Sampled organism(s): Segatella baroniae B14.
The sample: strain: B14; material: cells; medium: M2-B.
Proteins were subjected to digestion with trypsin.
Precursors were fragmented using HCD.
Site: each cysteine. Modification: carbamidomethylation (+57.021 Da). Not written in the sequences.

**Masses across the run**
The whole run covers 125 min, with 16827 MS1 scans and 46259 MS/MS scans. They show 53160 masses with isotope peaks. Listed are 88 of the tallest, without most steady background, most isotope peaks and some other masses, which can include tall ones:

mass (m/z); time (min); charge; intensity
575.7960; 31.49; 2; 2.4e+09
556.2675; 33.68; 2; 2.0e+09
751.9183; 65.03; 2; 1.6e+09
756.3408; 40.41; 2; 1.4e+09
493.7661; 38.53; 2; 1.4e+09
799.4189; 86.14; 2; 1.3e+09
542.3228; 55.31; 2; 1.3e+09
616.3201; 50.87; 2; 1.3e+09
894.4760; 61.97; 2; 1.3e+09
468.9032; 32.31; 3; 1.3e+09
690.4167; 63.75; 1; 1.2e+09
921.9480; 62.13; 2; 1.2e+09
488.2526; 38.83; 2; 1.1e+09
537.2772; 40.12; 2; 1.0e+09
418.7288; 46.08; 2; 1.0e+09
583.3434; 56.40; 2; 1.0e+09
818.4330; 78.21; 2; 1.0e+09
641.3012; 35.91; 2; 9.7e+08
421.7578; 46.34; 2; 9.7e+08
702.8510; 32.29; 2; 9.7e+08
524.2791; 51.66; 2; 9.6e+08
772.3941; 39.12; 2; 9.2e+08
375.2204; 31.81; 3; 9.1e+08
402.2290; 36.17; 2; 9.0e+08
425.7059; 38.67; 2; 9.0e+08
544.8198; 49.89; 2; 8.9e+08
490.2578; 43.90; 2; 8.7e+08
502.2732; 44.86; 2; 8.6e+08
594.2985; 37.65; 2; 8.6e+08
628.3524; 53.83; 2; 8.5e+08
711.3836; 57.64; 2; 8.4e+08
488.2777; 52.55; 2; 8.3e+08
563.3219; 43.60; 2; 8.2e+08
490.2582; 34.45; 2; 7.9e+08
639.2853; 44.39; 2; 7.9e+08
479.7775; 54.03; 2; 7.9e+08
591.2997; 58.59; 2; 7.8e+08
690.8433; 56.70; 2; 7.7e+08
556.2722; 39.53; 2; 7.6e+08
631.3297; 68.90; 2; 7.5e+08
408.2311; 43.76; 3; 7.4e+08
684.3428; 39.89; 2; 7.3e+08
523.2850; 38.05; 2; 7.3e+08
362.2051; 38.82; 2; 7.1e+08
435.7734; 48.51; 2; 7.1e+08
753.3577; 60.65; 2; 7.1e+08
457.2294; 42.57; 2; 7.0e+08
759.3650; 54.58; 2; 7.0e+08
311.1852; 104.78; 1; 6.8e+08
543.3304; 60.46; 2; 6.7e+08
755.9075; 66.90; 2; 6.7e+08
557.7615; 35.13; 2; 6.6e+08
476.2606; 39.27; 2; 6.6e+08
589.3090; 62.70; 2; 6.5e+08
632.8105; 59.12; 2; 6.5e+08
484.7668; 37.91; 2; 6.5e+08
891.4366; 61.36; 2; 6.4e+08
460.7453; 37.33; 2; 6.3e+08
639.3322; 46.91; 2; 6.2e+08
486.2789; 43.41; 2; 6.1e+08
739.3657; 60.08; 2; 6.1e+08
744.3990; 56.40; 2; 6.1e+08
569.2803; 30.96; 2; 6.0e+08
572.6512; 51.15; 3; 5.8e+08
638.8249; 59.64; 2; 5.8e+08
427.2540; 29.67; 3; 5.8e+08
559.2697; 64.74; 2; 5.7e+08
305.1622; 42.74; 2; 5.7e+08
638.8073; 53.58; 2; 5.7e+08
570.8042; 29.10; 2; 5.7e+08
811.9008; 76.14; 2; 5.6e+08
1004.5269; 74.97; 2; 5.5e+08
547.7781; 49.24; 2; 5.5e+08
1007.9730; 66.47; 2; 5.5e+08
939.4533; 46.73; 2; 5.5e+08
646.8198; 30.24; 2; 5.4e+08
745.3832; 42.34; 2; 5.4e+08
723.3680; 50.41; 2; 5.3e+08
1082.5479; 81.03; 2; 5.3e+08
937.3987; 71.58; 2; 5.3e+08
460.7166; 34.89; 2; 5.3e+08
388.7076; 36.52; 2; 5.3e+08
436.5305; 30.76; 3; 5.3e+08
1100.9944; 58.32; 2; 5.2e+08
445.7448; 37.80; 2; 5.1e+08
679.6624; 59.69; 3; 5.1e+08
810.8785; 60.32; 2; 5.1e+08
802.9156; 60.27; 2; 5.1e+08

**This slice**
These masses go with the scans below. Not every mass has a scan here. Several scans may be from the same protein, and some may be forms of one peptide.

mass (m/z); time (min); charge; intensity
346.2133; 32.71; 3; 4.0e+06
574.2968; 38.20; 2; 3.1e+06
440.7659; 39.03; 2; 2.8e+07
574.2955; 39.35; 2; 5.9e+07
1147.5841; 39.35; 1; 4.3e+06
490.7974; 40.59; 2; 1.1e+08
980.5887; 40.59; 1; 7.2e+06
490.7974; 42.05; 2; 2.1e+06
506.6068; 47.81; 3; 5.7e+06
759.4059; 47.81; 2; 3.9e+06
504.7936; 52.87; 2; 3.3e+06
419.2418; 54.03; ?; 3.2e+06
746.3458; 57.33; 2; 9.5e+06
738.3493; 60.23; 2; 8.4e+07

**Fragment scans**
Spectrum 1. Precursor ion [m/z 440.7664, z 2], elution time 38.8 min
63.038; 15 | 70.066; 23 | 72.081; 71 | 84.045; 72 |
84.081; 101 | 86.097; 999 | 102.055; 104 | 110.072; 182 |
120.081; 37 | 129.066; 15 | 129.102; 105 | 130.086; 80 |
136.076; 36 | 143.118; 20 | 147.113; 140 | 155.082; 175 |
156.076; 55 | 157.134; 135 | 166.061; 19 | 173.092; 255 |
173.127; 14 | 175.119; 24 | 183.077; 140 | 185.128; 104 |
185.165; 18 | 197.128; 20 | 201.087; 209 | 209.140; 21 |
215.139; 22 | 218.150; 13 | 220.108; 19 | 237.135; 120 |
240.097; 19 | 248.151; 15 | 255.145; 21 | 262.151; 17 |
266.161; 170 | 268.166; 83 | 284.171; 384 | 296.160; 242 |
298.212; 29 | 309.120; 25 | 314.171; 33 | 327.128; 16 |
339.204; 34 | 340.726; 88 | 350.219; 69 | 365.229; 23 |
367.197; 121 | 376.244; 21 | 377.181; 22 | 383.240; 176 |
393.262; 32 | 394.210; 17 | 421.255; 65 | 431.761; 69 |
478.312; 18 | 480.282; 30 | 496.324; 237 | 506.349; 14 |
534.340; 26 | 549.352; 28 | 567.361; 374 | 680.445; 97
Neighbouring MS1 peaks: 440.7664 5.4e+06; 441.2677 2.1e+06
Putative peptide: EALALVHK
How sure: secure
Fragment annotation:
63.038; 15 (unassigned) | 70.066; 23 (unassigned) | 72.081; 71 (immonium V) | 84.045; 72 (immonium E-H2O) |
84.081; 101 (immonium K-NH3) | 86.097; 999 (immonium L/I) | 102.055; 104 (a1) | 110.072; 182 (immonium H) |
120.081; 37 (unassigned) | 129.066; 15 (unassigned) | 129.102; 105 (y1-H2O) | 130.086; 80 (y1-NH3) |
136.076; 36 (unassigned) | 143.118; 20 (unassigned) | 147.113; 140 (y1) | 155.082; 175 (unassigned) |
156.076; 55 (unassigned) | 157.134; 135 (int AL-CO) | 166.061; 19 (unassigned) | 173.092; 255 (a2) |
173.127; 14 (unassigned) | 175.119; 24 (unassigned) | 183.077; 140 (b2-H2O) | 185.128; 104 (int AL) |
185.165; 18 (unassigned) | 197.128; 20 (unassigned) | 201.087; 209 (b2) | 209.140; 21 (int VH-CO) |
215.139; 22 (unassigned) | 218.150; 13 (unassigned) | 220.108; 19 (unassigned) | 237.135; 120 (int VH) |
240.097; 19 (unassigned) | 248.151; 15 (unassigned) | 255.145; 21 (unassigned) | 262.151; 17 (unassigned) |
266.161; 170 (y2-H2O) | 268.166; 83 (unassigned) | 284.171; 384 (y2) | 296.160; 242 (b3-H2O) |
298.212; 29 (int LAL) | 309.120; 25 (unassigned) | 314.171; 33 (b3) | 327.128; 16 (unassigned) |
339.204; 34 (unassigned) | 340.726; 88 (y6++) | 350.219; 69 (int LVH) | 365.229; 23 (y3-H2O) |
367.197; 121 (b4-H2O) | 376.244; 21 (y7++) | 377.181; 22 (unassigned) | 383.240; 176 (y3) |
393.262; 32 (unassigned) | 394.210; 17 (unassigned) | 421.255; 65 (int ALVH) | 431.761; 69 (prec-H2O++) |
478.312; 18 (y4-H2O) | 480.282; 30 (b5-H2O) | 496.324; 237 (y4) | 506.349; 14 (unassigned) |
534.340; 26 (unassigned) | 549.352; 28 (unassigned) | 567.361; 374 (y5) | 680.445; 97 (y6)

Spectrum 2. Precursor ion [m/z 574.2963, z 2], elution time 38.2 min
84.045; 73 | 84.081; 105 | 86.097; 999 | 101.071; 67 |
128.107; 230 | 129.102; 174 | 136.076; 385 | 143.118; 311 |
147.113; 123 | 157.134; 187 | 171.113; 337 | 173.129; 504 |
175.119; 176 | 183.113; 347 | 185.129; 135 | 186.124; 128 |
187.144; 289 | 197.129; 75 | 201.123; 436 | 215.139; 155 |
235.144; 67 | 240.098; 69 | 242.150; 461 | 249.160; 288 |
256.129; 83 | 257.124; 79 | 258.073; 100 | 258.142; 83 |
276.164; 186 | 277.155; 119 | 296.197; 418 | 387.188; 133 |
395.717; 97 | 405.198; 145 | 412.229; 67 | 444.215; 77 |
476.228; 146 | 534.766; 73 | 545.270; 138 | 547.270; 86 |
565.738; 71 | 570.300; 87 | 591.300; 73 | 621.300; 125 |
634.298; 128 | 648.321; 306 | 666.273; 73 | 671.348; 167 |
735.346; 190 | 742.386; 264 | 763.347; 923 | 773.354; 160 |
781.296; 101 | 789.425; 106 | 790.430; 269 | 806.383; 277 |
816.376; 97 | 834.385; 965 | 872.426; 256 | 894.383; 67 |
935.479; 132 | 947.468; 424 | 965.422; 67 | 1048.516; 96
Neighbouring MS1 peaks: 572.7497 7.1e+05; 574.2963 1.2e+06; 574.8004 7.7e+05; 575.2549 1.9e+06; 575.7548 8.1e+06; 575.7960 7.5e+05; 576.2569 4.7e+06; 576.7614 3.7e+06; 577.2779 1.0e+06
Putative peptide: VTLADGSVEEK
How sure: secure
Fragment annotation:
84.045; 73 (immonium E-H2O) | 84.081; 105 (immonium K-NH3) | 86.097; 999 (immonium L/I) | 101.071; 67 (unassigned) |
128.107; 230 (unassigned) | 129.102; 174 (y1-H2O) | 136.076; 385 (unassigned) | 143.118; 311 (unassigned) |
147.113; 123 (y1) | 157.134; 187 (int LA-CO) | 171.113; 337 (unassigned) | 173.129; 504 (a2) |
175.119; 176 (unassigned) | 183.113; 347 (b2-H2O) | 185.129; 135 (int LA) | 186.124; 128 (unassigned) |
187.144; 289 (int TL-CO) | 197.129; 75 (int TL-H2O) | 201.123; 436 (b2) | 215.139; 155 (int TL) |
235.144; 67 (unassigned) | 240.098; 69 (unassigned) | 242.150; 461 (unassigned) | 249.160; 288 (unassigned) |
256.129; 83 (unassigned) | 257.124; 79 (unassigned) | 258.073; 100 (unassigned) | 258.142; 83 (y2-H2O) |
276.164; 186 (unassigned) | 277.155; 119 (unassigned) | 296.197; 418 (b3-H2O) | 387.188; 133 (y3-H2O) |
395.717; 97 (unassigned) | 405.198; 145 (y3) | 412.229; 67 (unassigned) | 444.215; 77 (unassigned) |
476.228; 146 (unassigned) | 534.766; 73 (unassigned) | 545.270; 138 (unassigned) | 547.270; 86 (unassigned) |
565.738; 71 (unassigned) | 570.300; 87 (unassigned) | 591.300; 73 (y5) | 621.300; 125 (unassigned) |
634.298; 128 (unassigned) | 648.321; 306 (y6) | 666.273; 73 (unassigned) | 671.348; 167 (unassigned) |
735.346; 190 (unassigned) | 742.386; 264 (unassigned) | 763.347; 923 (y7) | 773.354; 160 (unassigned) |
781.296; 101 (unassigned) | 789.425; 106 (unassigned) | 790.430; 269 (unassigned) | 806.383; 277 (unassigned) |
816.376; 97 (y8-H2O) | 834.385; 965 (y8) | 872.426; 256 (unassigned) | 894.383; 67 (unassigned) |
935.479; 132 (unassigned) | 947.468; 424 (y9) | 965.422; 67 (unassigned) | 1048.516; 96 (y10)

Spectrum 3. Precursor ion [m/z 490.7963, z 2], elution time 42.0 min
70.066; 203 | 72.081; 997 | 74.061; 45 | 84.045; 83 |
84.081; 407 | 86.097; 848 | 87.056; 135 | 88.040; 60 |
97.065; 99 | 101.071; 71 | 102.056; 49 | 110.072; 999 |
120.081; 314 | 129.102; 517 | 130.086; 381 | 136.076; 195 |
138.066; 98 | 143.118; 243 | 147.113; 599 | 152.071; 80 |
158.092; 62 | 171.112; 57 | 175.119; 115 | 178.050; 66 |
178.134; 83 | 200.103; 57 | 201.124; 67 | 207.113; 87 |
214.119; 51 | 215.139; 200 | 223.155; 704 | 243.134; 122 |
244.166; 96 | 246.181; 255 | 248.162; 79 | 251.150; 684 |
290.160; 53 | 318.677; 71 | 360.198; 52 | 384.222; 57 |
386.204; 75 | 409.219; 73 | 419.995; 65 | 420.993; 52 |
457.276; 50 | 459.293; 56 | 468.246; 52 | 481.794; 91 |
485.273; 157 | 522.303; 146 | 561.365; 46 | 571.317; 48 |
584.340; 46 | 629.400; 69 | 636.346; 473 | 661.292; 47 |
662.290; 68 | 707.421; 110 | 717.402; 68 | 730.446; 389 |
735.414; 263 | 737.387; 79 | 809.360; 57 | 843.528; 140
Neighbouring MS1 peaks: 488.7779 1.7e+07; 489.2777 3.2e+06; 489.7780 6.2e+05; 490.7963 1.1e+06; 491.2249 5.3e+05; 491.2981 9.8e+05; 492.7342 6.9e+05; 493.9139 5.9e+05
Putative peptide: HLTGINVVK
How sure: secure
Fragment annotation:
70.066; 203 (unassigned) | 72.081; 997 (immonium V) | 74.061; 45 (immonium T) | 84.045; 83 (unassigned) |
84.081; 407 (immonium K-NH3) | 86.097; 848 (immonium L/I) | 87.056; 135 (immonium N) | 88.040; 60 (unassigned) |
97.065; 99 (unassigned) | 101.071; 71 (unassigned) | 102.056; 49 (unassigned) | 110.072; 999 (immonium H) |
120.081; 314 (unassigned) | 129.102; 517 (y1-H2O) | 130.086; 381 (y1-NH3) | 136.076; 195 (unassigned) |
138.066; 98 (unassigned) | 143.118; 243 (int GI-CO) | 147.113; 599 (y1) | 152.071; 80 (unassigned) |
158.092; 62 (unassigned) | 171.112; 57 (int GI) | 175.119; 115 (unassigned) | 178.050; 66 (unassigned) |
178.134; 83 (unassigned) | 200.103; 57 (unassigned) | 201.124; 67 (unassigned) | 207.113; 87 (unassigned) |
214.119; 51 (int NV) | 215.139; 200 (int LT) | 223.155; 704 (a2) | 243.134; 122 (unassigned) |
244.166; 96 (unassigned) | 246.181; 255 (y2) | 248.162; 79 (unassigned) | 251.150; 684 (b2) |
290.160; 53 (unassigned) | 318.677; 71 (b6++) | 360.198; 52 (unassigned) | 384.222; 57 (int GINV) |
386.204; 75 (int TGIN) | 409.219; 73 (b4) | 419.995; 65 (unassigned) | 420.993; 52 (unassigned) |
457.276; 50 (unassigned) | 459.293; 56 (y4) | 468.246; 52 (unassigned) | 481.794; 91 (prec-H2O++) |
485.273; 157 (unassigned) | 522.303; 146 (b5) | 561.365; 46 (unassigned) | 571.317; 48 (unassigned) |
584.340; 46 (unassigned) | 629.400; 69 (y6) | 636.346; 473 (b6) | 661.292; 47 (unassigned) |
662.290; 68 (unassigned) | 707.421; 110 (a7) | 717.402; 68 (b7-H2O) | 730.446; 389 (y7) |
735.414; 263 (b7) | 737.387; 79 (unassigned) | 809.360; 57 (unassigned) | 843.528; 140 (y8)

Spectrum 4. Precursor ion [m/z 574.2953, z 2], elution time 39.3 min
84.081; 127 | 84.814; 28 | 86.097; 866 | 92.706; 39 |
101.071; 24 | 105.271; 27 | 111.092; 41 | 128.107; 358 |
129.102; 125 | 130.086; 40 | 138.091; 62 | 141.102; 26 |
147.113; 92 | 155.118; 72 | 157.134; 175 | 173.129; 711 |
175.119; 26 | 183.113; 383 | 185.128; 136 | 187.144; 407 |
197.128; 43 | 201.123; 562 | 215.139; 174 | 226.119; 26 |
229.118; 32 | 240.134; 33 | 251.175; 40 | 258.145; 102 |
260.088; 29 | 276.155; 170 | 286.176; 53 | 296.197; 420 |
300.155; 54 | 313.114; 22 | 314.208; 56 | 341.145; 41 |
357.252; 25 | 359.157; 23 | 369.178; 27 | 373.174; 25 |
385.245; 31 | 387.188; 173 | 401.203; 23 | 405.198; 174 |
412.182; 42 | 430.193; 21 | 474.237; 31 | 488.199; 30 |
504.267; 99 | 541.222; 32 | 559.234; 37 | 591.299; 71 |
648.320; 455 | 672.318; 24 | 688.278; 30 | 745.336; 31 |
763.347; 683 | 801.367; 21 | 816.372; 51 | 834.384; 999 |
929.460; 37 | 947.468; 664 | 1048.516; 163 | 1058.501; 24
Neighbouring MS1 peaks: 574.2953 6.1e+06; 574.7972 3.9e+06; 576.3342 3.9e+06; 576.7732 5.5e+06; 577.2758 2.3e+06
The same precursor as scan 2. The peaks in common include scan 2's y1, y3, y5, y6, y7, y8, y9 and y10.
Putative peptide: VTLADGSVEEK
How sure: secure
Fragment annotation:
84.081; 127 (immonium K-NH3) | 84.814; 28 (unassigned) | 86.097; 866 (immonium L/I) | 92.706; 39 (unassigned) |
101.071; 24 (unassigned) | 105.271; 27 (unassigned) | 111.092; 41 (unassigned) | 128.107; 358 (unassigned) |
129.102; 125 (y1-H2O) | 130.086; 40 (y1-NH3) | 138.091; 62 (unassigned) | 141.102; 26 (unassigned) |
147.113; 92 (y1) | 155.118; 72 (unassigned) | 157.134; 175 (int LA-CO) | 173.129; 711 (a2) |
175.119; 26 (unassigned) | 183.113; 383 (b2-H2O) | 185.128; 136 (int LA) | 187.144; 407 (int TL-CO) |
197.128; 43 (int TL-H2O) | 201.123; 562 (b2) | 215.139; 174 (int TL) | 226.119; 26 (unassigned) |
229.118; 32 (int VE) | 240.134; 33 (unassigned) | 251.175; 40 (unassigned) | 258.145; 102 (y2-H2O) |
260.088; 29 (int DGS) | 276.155; 170 (y2) | 286.176; 53 (int TLA) | 296.197; 420 (b3-H2O) |
300.155; 54 (int LAD) | 313.114; 22 (unassigned) | 314.208; 56 (b3) | 341.145; 41 (unassigned) |
357.252; 25 (a4) | 359.157; 23 (int DGSV) | 369.178; 27 (unassigned) | 373.174; 25 (y7-H2O++) |
385.245; 31 (b4) | 387.188; 173 (y3-H2O) | 401.203; 23 (int TLAD) | 405.198; 174 (y3) |
412.182; 42 (unassigned) | 430.193; 21 (unassigned) | 474.237; 31 (y9++) | 488.199; 30 (unassigned) |
504.267; 99 (y4) | 541.222; 32 (unassigned) | 559.234; 37 (unassigned) | 591.299; 71 (y5) |
648.320; 455 (y6) | 672.318; 24 (unassigned) | 688.278; 30 (unassigned) | 745.336; 31 (y7-H2O) |
763.347; 683 (y7) | 801.367; 21 (unassigned) | 816.372; 51 (y8-H2O) | 834.384; 999 (y8) |
929.460; 37 (y9-H2O) | 947.468; 664 (y9) | 1048.516; 163 (y10) | 1058.501; 24 (unassigned)

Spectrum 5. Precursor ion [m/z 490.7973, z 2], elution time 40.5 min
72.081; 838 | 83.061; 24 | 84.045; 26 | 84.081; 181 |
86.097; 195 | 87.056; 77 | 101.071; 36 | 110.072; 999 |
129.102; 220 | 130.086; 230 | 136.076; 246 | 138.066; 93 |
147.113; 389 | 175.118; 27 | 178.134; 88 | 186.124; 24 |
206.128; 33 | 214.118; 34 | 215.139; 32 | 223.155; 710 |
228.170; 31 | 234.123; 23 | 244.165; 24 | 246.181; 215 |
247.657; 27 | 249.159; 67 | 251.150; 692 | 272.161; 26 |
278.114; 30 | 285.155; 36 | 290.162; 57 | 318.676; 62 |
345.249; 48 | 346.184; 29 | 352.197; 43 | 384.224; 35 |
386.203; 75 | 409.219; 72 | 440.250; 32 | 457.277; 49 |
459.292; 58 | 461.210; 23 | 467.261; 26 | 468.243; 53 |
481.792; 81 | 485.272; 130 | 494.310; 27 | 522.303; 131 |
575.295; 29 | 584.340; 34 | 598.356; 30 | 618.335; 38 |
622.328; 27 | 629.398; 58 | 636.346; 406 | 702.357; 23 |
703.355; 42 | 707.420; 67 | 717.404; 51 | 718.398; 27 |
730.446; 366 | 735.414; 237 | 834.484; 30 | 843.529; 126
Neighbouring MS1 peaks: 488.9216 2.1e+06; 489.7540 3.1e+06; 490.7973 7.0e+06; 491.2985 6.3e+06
Same precursor as scan 3, but 2 min earlier. Shared peaks include scan 3's b6++, b7, y1, y2, y4, y6, y7 and y8.
Putative peptide: HLTGINVVK
How sure: secure
Fragment annotation:
72.081; 838 (immonium V) | 83.061; 24 (unassigned) | 84.045; 26 (unassigned) | 84.081; 181 (immonium K-NH3) |
86.097; 195 (immonium L/I) | 87.056; 77 (immonium N) | 101.071; 36 (unassigned) | 110.072; 999 (immonium H) |
129.102; 220 (y1-H2O) | 130.086; 230 (y1-NH3) | 136.076; 246 (unassigned) | 138.066; 93 (unassigned) |
147.113; 389 (y1) | 175.118; 27 (unassigned) | 178.134; 88 (unassigned) | 186.124; 24 (int NV-CO) |
206.128; 33 (unassigned) | 214.118; 34 (int NV) | 215.139; 32 (int LT) | 223.155; 710 (a2) |
228.170; 31 (y2-H2O) | 234.123; 23 (unassigned) | 244.165; 24 (unassigned) | 246.181; 215 (y2) |
247.657; 27 (unassigned) | 249.159; 67 (unassigned) | 251.150; 692 (b2) | 272.161; 26 (int LTG) |
278.114; 30 (unassigned) | 285.155; 36 (int GIN) | 290.162; 57 (unassigned) | 318.676; 62 (b6++) |
345.249; 48 (y3) | 346.184; 29 (unassigned) | 352.197; 43 (b3) | 384.224; 35 (int GINV) |
386.203; 75 (int TGIN) | 409.219; 72 (b4) | 440.250; 32 (unassigned) | 457.277; 49 (unassigned) |
459.292; 58 (y4) | 461.210; 23 (unassigned) | 467.261; 26 (unassigned) | 468.243; 53 (unassigned) |
481.792; 81 (prec-H2O++) | 485.272; 130 (unassigned) | 494.310; 27 (a5) | 522.303; 131 (b5) |
575.295; 29 (unassigned) | 584.340; 34 (unassigned) | 598.356; 30 (unassigned) | 618.335; 38 (b6-H2O) |
622.328; 27 (unassigned) | 629.398; 58 (y6) | 636.346; 406 (b6) | 702.357; 23 (unassigned) |
703.355; 42 (unassigned) | 707.420; 67 (a7) | 717.404; 51 (b7-H2O) | 718.398; 27 (unassigned) |
730.446; 366 (y7) | 735.414; 237 (b7) | 834.484; 30 (b8) | 843.529; 126 (y8)

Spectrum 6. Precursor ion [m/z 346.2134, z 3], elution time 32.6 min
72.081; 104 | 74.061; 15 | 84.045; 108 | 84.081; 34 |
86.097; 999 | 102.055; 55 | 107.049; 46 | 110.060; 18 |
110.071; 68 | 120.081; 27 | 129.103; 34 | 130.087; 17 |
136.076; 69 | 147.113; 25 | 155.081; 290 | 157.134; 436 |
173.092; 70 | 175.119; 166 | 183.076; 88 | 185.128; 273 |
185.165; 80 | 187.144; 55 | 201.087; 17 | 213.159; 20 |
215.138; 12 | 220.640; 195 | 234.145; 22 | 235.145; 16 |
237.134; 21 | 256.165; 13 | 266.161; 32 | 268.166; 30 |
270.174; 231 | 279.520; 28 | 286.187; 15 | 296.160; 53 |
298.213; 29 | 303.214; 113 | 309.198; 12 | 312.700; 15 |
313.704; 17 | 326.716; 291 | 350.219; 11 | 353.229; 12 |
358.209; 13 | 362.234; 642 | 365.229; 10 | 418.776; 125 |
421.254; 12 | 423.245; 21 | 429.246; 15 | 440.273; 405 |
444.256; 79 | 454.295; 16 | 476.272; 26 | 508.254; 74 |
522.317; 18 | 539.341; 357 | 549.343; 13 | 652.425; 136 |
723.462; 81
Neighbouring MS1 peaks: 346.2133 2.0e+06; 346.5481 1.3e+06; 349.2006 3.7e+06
Against scan 1, this peptide measures about 156.10 Da heavier. Recurring here: scan 1's b2. Shifted by that mass: that scan's y1 to 303.214 (y2 here), y2 to 440.273 (y3 here), y3 to 539.341 (y4 here), y4 to 652.425 (y5 here), y5 to 723.462 (y6 here).
Putative peptide: EALALVHKR
How sure: secure
Fragment annotation:
72.081; 104 (immonium V) | 74.061; 15 (unassigned) | 84.045; 108 (immonium E-H2O) | 84.081; 34 (immonium K-NH3) |
86.097; 999 (immonium L/I) | 102.055; 55 (a1) | 107.049; 46 (unassigned) | 110.060; 18 (unassigned) |
110.071; 68 (immonium H) | 120.081; 27 (unassigned) | 129.103; 34 (unassigned) | 130.087; 17 (unassigned) |
136.076; 69 (unassigned) | 147.113; 25 (unassigned) | 155.081; 290 (unassigned) | 157.134; 436 (int AL-CO) |
173.092; 70 (a2) | 175.119; 166 (y1) | 183.076; 88 (b2-H2O) | 185.128; 273 (int AL) |
185.165; 80 (int LV-CO) | 187.144; 55 (unassigned) | 201.087; 17 (b2) | 213.159; 20 (int LV) |
215.138; 12 (unassigned) | 220.640; 195 (y3++) | 234.145; 22 (unassigned) | 235.145; 16 (unassigned) |
237.134; 21 (int VH) | 256.165; 13 (int ALA) | 266.161; 32 (int HK) | 268.166; 30 (unassigned) |
270.174; 231 (y4++) | 279.520; 28 (y7+++) | 286.187; 15 (y2-NH3) | 296.160; 53 (b3-H2O) |
298.213; 29 (int LAL) | 303.214; 113 (y2) | 309.198; 12 (unassigned) | 312.700; 15 (unassigned) |
313.704; 17 (unassigned) | 326.716; 291 (y5++) | 350.219; 11 (int LVH) | 353.229; 12 (unassigned) |
358.209; 13 (unassigned) | 362.234; 642 (y6++) | 365.229; 10 (int VHK) | 418.776; 125 (y7++) |
421.254; 12 (int ALVH) | 423.245; 21 (y3-NH3) | 429.246; 15 (unassigned) | 440.273; 405 (y3) |
444.256; 79 (unassigned) | 454.295; 16 (y8++) | 476.272; 26 (unassigned) | 508.254; 74 (unassigned) |
522.317; 18 (y4-NH3) | 539.341; 357 (y4) | 549.343; 13 (unassigned) | 652.425; 136 (y5) |
723.462; 81 (y6)

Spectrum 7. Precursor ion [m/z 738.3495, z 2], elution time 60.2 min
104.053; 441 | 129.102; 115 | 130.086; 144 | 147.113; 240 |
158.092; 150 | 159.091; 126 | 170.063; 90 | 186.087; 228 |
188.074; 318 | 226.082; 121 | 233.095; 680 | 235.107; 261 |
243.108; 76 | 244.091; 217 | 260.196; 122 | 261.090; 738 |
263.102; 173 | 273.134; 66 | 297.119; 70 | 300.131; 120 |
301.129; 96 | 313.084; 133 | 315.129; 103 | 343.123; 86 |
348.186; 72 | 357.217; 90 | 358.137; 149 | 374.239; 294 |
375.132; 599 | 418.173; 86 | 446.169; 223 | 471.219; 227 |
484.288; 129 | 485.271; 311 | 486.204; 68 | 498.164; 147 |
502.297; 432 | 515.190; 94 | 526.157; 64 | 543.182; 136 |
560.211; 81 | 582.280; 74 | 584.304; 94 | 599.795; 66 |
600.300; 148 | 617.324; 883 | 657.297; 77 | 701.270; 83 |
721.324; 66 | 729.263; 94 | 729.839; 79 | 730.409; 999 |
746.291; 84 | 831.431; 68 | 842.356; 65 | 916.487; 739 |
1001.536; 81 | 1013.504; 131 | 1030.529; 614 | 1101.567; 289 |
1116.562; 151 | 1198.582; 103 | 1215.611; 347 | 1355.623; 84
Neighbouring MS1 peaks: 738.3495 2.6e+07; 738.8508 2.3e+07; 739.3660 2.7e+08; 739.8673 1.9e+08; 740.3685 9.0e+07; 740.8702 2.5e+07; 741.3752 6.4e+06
Putative peptide: MENANWLDQNIK
How sure: secure
Fragment annotation:
104.053; 441 (immonium M) | 129.102; 115 (y1-H2O) | 130.086; 144 (y1-NH3) | 147.113; 240 (y1) |
158.092; 150 (int NA-CO) | 159.091; 126 (immonium W) | 170.063; 90 (unassigned) | 186.087; 228 (int NA) |
188.074; 318 (unassigned) | 226.082; 121 (int EN-H2O) | 233.095; 680 (a2) | 235.107; 261 (unassigned) |
243.108; 76 (int QN) | 244.091; 217 (int EN) | 260.196; 122 (y2) | 261.090; 738 (b2) |
263.102; 173 (unassigned) | 273.134; 66 (int NW-CO) | 297.119; 70 (int ENA-H2O) | 300.131; 120 (int NAN) |
301.129; 96 (int NW) | 313.084; 133 (unassigned) | 315.129; 103 (int ENA) | 343.123; 86 (unassigned) |
348.186; 72 (unassigned) | 357.217; 90 (y3-NH3) | 358.137; 149 (int DQN) | 374.239; 294 (y3) |
375.132; 599 (b3) | 418.173; 86 (a4) | 446.169; 223 (b4) | 471.219; 227 (int LDQN) |
484.288; 129 (y4-H2O) | 485.271; 311 (y4-NH3) | 486.204; 68 (unassigned) | 498.164; 147 (unassigned) |
502.297; 432 (y4) | 515.190; 94 (unassigned) | 526.157; 64 (unassigned) | 543.182; 136 (b5-NH3) |
560.211; 81 (b5) | 582.280; 74 (unassigned) | 584.304; 94 (unassigned) | 599.795; 66 (y10-NH3++) |
600.300; 148 (y5-NH3) | 617.324; 883 (y5) | 657.297; 77 (unassigned) | 701.270; 83 (unassigned) |
721.324; 66 (unassigned) | 729.263; 94 (b6-NH3) | 729.839; 79 (prec-NH3++) | 730.409; 999 (y6) |
746.291; 84 (b6) | 831.431; 68 (unassigned) | 842.356; 65 (b7-NH3) | 916.487; 739 (y7) |
1001.536; 81 (unassigned) | 1013.504; 131 (y8-NH3) | 1030.529; 614 (y8) | 1101.567; 289 (y9) |
1116.562; 151 (unassigned) | 1198.582; 103 (y10-NH3) | 1215.611; 347 (y10) | 1355.623; 84 (unassigned)

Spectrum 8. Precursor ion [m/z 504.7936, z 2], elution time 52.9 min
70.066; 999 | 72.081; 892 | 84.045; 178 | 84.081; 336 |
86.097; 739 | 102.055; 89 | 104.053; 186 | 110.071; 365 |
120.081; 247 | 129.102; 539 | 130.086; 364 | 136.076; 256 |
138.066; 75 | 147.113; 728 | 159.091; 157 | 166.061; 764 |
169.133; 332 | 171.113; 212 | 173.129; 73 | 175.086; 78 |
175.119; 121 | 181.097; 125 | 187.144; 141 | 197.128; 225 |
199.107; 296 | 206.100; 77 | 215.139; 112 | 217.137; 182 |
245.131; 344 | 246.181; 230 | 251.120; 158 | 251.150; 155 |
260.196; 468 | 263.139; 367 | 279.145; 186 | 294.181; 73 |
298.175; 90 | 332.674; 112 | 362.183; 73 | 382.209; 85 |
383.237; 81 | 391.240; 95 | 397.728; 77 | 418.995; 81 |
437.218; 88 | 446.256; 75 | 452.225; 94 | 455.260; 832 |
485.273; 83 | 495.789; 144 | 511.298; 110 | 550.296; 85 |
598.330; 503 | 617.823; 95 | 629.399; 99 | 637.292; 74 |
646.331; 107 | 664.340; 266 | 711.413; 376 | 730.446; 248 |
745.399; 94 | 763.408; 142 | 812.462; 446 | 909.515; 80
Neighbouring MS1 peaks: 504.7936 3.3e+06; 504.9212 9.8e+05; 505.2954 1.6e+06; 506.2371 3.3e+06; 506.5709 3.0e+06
Against scan 5, the neutral mass is about 27.99 Da heavier. Recurring here: that scan's y1, y2, y6 and y7. Shifted by that mass, divided by the ion's charge: that scan's b2 to 279.145, b4 to 437.218, b5 to 550.296, b6 to 664.340, b6++ to 332.674.
Putative peptide: (fo)-HLTGINVVK
How sure: probable
Fragment annotation:
70.066; 999 (unassigned) | 72.081; 892 (immonium V) | 84.045; 178 (unassigned) | 84.081; 336 (immonium K-NH3) |
86.097; 739 (immonium L/I) | 102.055; 89 (unassigned) | 104.053; 186 (unassigned) | 110.071; 365 (immonium H) |
120.081; 247 (unassigned) | 129.102; 539 (y1-H2O) | 130.086; 364 (y1-NH3) | 136.076; 256 (unassigned) |
138.066; 75 (a1) | 147.113; 728 (y1) | 159.091; 157 (unassigned) | 166.061; 764 (b1) |
169.133; 332 (unassigned) | 171.113; 212 (unassigned) | 173.129; 73 (unassigned) | 175.086; 78 (unassigned) |
175.119; 121 (unassigned) | 181.097; 125 (unassigned) | 187.144; 141 (unassigned) | 197.128; 225 (unassigned) |
199.107; 296 (unassigned) | 206.100; 77 (unassigned) | 215.139; 112 (unassigned) | 217.137; 182 (unassigned) |
245.131; 344 (unassigned) | 246.181; 230 (y2) | 251.120; 158 (unassigned) | 251.150; 155 (a2) |
260.196; 468 (unassigned) | 263.139; 367 (unassigned) | 279.145; 186 (b2) | 294.181; 73 (unassigned) |
298.175; 90 (unassigned) | 332.674; 112 (b6++) | 362.183; 73 (b3-H2O) | 382.209; 85 (b7++) |
383.237; 81 (unassigned) | 391.240; 95 (unassigned) | 397.728; 77 (unassigned) | 418.995; 81 (unassigned) |
437.218; 88 (b4) | 446.256; 75 (unassigned) | 452.225; 94 (unassigned) | 455.260; 832 (unassigned) |
485.273; 83 (unassigned) | 495.789; 144 (prec-H2O++) | 511.298; 110 (unassigned) | 550.296; 85 (b5) |
598.330; 503 (unassigned) | 617.823; 95 (unassigned) | 629.399; 99 (y6) | 637.292; 74 (unassigned) |
646.331; 107 (b6-H2O) | 664.340; 266 (b6) | 711.413; 376 (unassigned) | 730.446; 248 (y7) |
745.399; 94 (b7-H2O) | 763.408; 142 (b7) | 812.462; 446 (unassigned) | 909.515; 80 (unassigned)

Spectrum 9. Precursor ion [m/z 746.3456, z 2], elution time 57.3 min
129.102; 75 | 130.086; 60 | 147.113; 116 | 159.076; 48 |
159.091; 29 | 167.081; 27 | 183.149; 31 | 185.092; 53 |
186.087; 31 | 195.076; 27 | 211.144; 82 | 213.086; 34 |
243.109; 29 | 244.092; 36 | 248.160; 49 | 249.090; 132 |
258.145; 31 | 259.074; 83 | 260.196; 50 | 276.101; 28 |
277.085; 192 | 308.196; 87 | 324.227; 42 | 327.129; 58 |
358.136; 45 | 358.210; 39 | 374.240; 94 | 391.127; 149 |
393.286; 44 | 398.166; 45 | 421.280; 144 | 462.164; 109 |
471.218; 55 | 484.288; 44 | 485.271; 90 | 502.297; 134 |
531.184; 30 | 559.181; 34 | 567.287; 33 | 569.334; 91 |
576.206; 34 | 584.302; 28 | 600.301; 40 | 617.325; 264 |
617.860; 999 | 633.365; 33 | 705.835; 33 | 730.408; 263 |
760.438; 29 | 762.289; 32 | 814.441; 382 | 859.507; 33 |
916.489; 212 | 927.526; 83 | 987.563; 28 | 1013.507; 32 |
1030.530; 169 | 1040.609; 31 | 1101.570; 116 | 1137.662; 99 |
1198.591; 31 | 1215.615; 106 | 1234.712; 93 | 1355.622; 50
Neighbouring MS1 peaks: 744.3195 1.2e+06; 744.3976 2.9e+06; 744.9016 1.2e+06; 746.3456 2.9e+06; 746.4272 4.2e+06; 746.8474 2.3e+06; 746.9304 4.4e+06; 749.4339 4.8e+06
Relative to scan 7, the neutral mass is about 15.99 Da heavier. Recurring here: scan 7's y3, y4, y5, y6, y7, y8, y9 and y10. Shifted by that mass: that scan's b2 to 277.085, b3 to 391.127, b4 to 462.164, b5 to 576.206, b6 to 762.289.
Putative peptide: M(ox)ENANWLDQNIK
How sure: secure
Fragment annotation:
129.102; 75 (y1-H2O) | 130.086; 60 (y1-NH3) | 147.113; 116 (y1) | 159.076; 48 (unassigned) |
159.091; 29 (immonium W) | 167.081; 27 (unassigned) | 183.149; 31 (unassigned) | 185.092; 53 (unassigned) |
186.087; 31 (int NA) | 195.076; 27 (unassigned) | 211.144; 82 (unassigned) | 213.086; 34 (b2-CH4SO) |
243.109; 29 (int QN) | 244.092; 36 (int EN) | 248.160; 49 (unassigned) | 249.090; 132 (a2) |
258.145; 31 (unassigned) | 259.074; 83 (b2-H2O) | 260.196; 50 (y2) | 276.101; 28 (unassigned) |
277.085; 192 (b2) | 308.196; 87 (unassigned) | 324.227; 42 (unassigned) | 327.129; 58 (b3-CH4SO) |
358.136; 45 (int DQN) | 358.210; 39 (unassigned) | 374.240; 94 (y3) | 391.127; 149 (b3) |
393.286; 44 (unassigned) | 398.166; 45 (b4-CH4SO) | 421.280; 144 (unassigned) | 462.164; 109 (b4) |
471.218; 55 (int LDQN) | 484.288; 44 (y4-H2O) | 485.271; 90 (y4-NH3) | 502.297; 134 (y4) |
531.184; 30 (unassigned) | 559.181; 34 (b5-NH3) | 567.287; 33 (unassigned) | 569.334; 91 (unassigned) |
576.206; 34 (b5) | 584.302; 28 (unassigned) | 600.301; 40 (y5-NH3) | 617.325; 264 (y5) |
617.860; 999 (unassigned) | 633.365; 33 (unassigned) | 705.835; 33 (unassigned) | 730.408; 263 (y6) |
760.438; 29 (unassigned) | 762.289; 32 (b6) | 814.441; 382 (unassigned) | 859.507; 33 (unassigned) |
916.489; 212 (y7) | 927.526; 83 (unassigned) | 987.563; 28 (unassigned) | 1013.507; 32 (y8-NH3) |
1030.530; 169 (y8) | 1040.609; 31 (unassigned) | 1101.570; 116 (y9) | 1137.662; 99 (unassigned) |
1198.591; 31 (y10-NH3) | 1215.615; 106 (y10) | 1234.712; 93 (unassigned) | 1355.622; 50 (unassigned)

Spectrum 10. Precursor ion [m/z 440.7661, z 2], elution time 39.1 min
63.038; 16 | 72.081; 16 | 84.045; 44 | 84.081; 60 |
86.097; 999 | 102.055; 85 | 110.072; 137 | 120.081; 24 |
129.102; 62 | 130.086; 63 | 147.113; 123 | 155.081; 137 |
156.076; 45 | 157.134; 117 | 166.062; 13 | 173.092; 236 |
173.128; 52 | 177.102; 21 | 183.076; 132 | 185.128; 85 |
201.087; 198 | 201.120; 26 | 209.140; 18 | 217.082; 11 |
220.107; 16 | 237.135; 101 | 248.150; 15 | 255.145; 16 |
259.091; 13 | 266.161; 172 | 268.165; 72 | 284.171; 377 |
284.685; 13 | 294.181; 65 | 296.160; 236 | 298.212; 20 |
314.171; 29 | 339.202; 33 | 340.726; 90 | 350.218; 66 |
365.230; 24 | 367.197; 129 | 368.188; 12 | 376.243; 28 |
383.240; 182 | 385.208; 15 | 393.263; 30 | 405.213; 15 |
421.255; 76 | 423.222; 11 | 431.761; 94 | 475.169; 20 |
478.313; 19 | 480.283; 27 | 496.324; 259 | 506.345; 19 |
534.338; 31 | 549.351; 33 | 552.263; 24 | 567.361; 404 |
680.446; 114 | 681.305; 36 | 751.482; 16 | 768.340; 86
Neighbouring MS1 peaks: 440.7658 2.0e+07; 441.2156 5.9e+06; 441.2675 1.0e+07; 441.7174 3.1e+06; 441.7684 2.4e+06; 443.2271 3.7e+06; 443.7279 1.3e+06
The same precursor as scan 1 and at about the same time. Recurring here: scan 1's y1, y2, y3, y4, y5, y6, y6++ and y7++.
Putative peptide: EALALVHK
How sure: secure
Fragment annotation:
63.038; 16 (unassigned) | 72.081; 16 (immonium V) | 84.045; 44 (immonium E-H2O) | 84.081; 60 (immonium K-NH3) |
86.097; 999 (immonium L/I) | 102.055; 85 (a1) | 110.072; 137 (immonium H) | 120.081; 24 (unassigned) |
129.102; 62 (y1-H2O) | 130.086; 63 (y1-NH3) | 147.113; 123 (y1) | 155.081; 137 (unassigned) |
156.076; 45 (unassigned) | 157.134; 117 (int AL-CO) | 166.062; 13 (unassigned) | 173.092; 236 (a2) |
173.128; 52 (unassigned) | 177.102; 21 (unassigned) | 183.076; 132 (b2-H2O) | 185.128; 85 (int AL) |
201.087; 198 (b2) | 201.120; 26 (unassigned) | 209.140; 18 (int VH-CO) | 217.082; 11 (unassigned) |
220.107; 16 (unassigned) | 237.135; 101 (int VH) | 248.150; 15 (unassigned) | 255.145; 16 (unassigned) |
259.091; 13 (unassigned) | 266.161; 172 (y2-H2O) | 268.165; 72 (unassigned) | 284.171; 377 (y2) |
284.685; 13 (unassigned) | 294.181; 65 (unassigned) | 296.160; 236 (b3-H2O) | 298.212; 20 (int LAL) |
314.171; 29 (b3) | 339.202; 33 (unassigned) | 340.726; 90 (y6++) | 350.218; 66 (int LVH) |
365.230; 24 (y3-H2O) | 367.197; 129 (b4-H2O) | 368.188; 12 (unassigned) | 376.243; 28 (y7++) |
383.240; 182 (y3) | 385.208; 15 (b4) | 393.263; 30 (unassigned) | 405.213; 15 (unassigned) |
421.255; 76 (int ALVH) | 423.222; 11 (unassigned) | 431.761; 94 (prec-H2O++) | 475.169; 20 (unassigned) |
478.313; 19 (y4-H2O) | 480.283; 27 (b5-H2O) | 496.324; 259 (y4) | 506.345; 19 (unassigned) |
534.338; 31 (unassigned) | 549.351; 33 (unassigned) | 552.263; 24 (unassigned) | 567.361; 404 (y5) |
680.446; 114 (y6) | 681.305; 36 (unassigned) | 751.482; 16 (y7) | 768.340; 86 (unassigned)
Likely interfering peptide: LSEEEFK (2+), giving y2 294.181, y3 423.222, y4 552.263, y5 681.305, y6 768.340

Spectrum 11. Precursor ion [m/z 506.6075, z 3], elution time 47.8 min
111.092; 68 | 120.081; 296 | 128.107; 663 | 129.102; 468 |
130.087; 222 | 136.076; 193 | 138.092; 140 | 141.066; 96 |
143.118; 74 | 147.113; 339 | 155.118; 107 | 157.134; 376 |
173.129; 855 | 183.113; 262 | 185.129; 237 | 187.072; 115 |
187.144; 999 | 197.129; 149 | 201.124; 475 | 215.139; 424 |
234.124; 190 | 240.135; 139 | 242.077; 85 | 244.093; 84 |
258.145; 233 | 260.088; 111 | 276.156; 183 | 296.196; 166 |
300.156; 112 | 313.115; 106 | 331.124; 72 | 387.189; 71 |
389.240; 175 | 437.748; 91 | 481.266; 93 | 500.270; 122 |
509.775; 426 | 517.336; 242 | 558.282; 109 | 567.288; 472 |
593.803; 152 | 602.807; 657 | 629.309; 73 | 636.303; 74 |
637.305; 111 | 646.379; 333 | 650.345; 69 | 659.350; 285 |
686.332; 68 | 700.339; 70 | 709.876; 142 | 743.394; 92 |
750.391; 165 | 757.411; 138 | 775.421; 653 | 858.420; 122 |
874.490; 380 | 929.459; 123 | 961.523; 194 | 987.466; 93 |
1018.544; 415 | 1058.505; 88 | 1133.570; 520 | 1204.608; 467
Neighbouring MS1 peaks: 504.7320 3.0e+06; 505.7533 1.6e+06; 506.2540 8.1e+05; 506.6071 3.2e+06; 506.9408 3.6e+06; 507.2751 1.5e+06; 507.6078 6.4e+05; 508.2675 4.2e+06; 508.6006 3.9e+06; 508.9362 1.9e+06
Compared with scan 2, the neutral mass is about 370.22 Da heavier. The peaks in common include scan 2's b2 and y1. Moved by the same mass: scan 2's y3 to 775.421 (y6 here), y5 to 961.523 (y8 here), y6 to 1018.544 (y9 here), y7 to 1133.570 (y10 here), y8 to 1204.608 (y11 here).
Putative peptide: VTLADGSVEEKIEK
How sure: secure
Fragment annotation:
111.092; 68 (unassigned) | 120.081; 296 (unassigned) | 128.107; 663 (unassigned) | 129.102; 468 (y1-H2O) |
130.087; 222 (y1-NH3) | 136.076; 193 (unassigned) | 138.092; 140 (unassigned) | 141.066; 96 (unassigned) |
143.118; 74 (unassigned) | 147.113; 339 (y1) | 155.118; 107 (unassigned) | 157.134; 376 (int LA-CO) |
173.129; 855 (a2) | 183.113; 262 (b2-H2O) | 185.129; 237 (int LA) | 187.072; 115 (int AD) |
187.144; 999 (int TL-CO) | 197.129; 149 (int TL-H2O) | 201.124; 475 (b2) | 215.139; 424 (int TL) |
234.124; 190 (unassigned) | 240.135; 139 (unassigned) | 242.077; 85 (int DGS-H2O) | 244.093; 84 (int ADG) |
258.145; 233 (y2-H2O) | 260.088; 111 (int DGS) | 276.156; 183 (y2) | 296.196; 166 (b3-H2O) |
300.156; 112 (int LAD) | 313.115; 106 (unassigned) | 331.124; 72 (int ADGS) | 387.189; 71 (int EEK) |
389.240; 175 (y3) | 437.748; 91 (y7++) | 481.266; 93 (y8++) | 500.270; 122 (b5) |
509.775; 426 (y9++) | 517.336; 242 (y4) | 558.282; 109 (y10-H2O++) | 567.288; 472 (y10++) |
593.803; 152 (y11-H2O++) | 602.807; 657 (y11++) | 629.309; 73 (unassigned) | 636.303; 74 (unassigned) |
637.305; 111 (unassigned) | 646.379; 333 (y5) | 650.345; 69 (y12-H2O++) | 659.350; 285 (y12++) |
686.332; 68 (unassigned) | 700.339; 70 (unassigned) | 709.876; 142 (y13++) | 743.394; 92 (b8) |
750.391; 165 (unassigned) | 757.411; 138 (y6-H2O) | 775.421; 653 (y6) | 858.420; 122 (unassigned) |
874.490; 380 (y7) | 929.459; 123 (unassigned) | 961.523; 194 (y8) | 987.466; 93 (unassigned) |
1018.544; 415 (y9) | 1058.505; 88 (unassigned) | 1133.570; 520 (y10) | 1204.608; 467 (y11)

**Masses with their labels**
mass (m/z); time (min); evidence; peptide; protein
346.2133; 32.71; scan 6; EALALVHKR; Putative RagB/SusD domain protein (D8DZJ9)
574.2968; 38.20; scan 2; VTLADGSVEEK; Putative RagB/SusD domain protein (D8DZJ9)
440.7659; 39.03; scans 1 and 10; EALALVHK; Putative RagB/SusD domain protein (D8DZJ9)
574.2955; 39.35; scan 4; VTLADGSVEEK; Putative RagB/SusD domain protein (D8DZJ9)
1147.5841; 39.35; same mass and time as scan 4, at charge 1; VTLADGSVEEK; Putative RagB/SusD domain protein (D8DZJ9)
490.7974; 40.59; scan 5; HLTGINVVK; Putative RagB/SusD domain protein (D8DZJ9)
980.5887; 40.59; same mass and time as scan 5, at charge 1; HLTGINVVK; Putative RagB/SusD domain protein (D8DZJ9)
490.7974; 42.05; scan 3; HLTGINVVK; Putative RagB/SusD domain protein (D8DZJ9)
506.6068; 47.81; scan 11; VTLADGSVEEKIEK; Putative RagB/SusD domain protein (D8DZJ9)
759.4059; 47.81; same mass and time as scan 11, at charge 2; VTLADGSVEEKIEK; Putative RagB/SusD domain protein (D8DZJ9)
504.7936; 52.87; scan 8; (fo)-HLTGINVVK; Putative RagB/SusD domain protein (D8DZJ9)
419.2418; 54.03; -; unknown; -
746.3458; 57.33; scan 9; M(ox)ENANWLDQNIK; Putative RagB/SusD domain protein (D8DZJ9)
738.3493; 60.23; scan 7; MENANWLDQNIK; Putative RagB/SusD domain protein (D8DZJ9)

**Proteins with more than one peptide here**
- Scans 1, 2, 3, 4, 5, 6, 7, 8, 9, 10 and 11: 6 peptides of Putative RagB/SusD domain protein (PBR_0605, D8DZJ9, Segatella baroniae). These scans cover residues 385-398, 426-437, 442-450 and 484-492 of its 666 residues.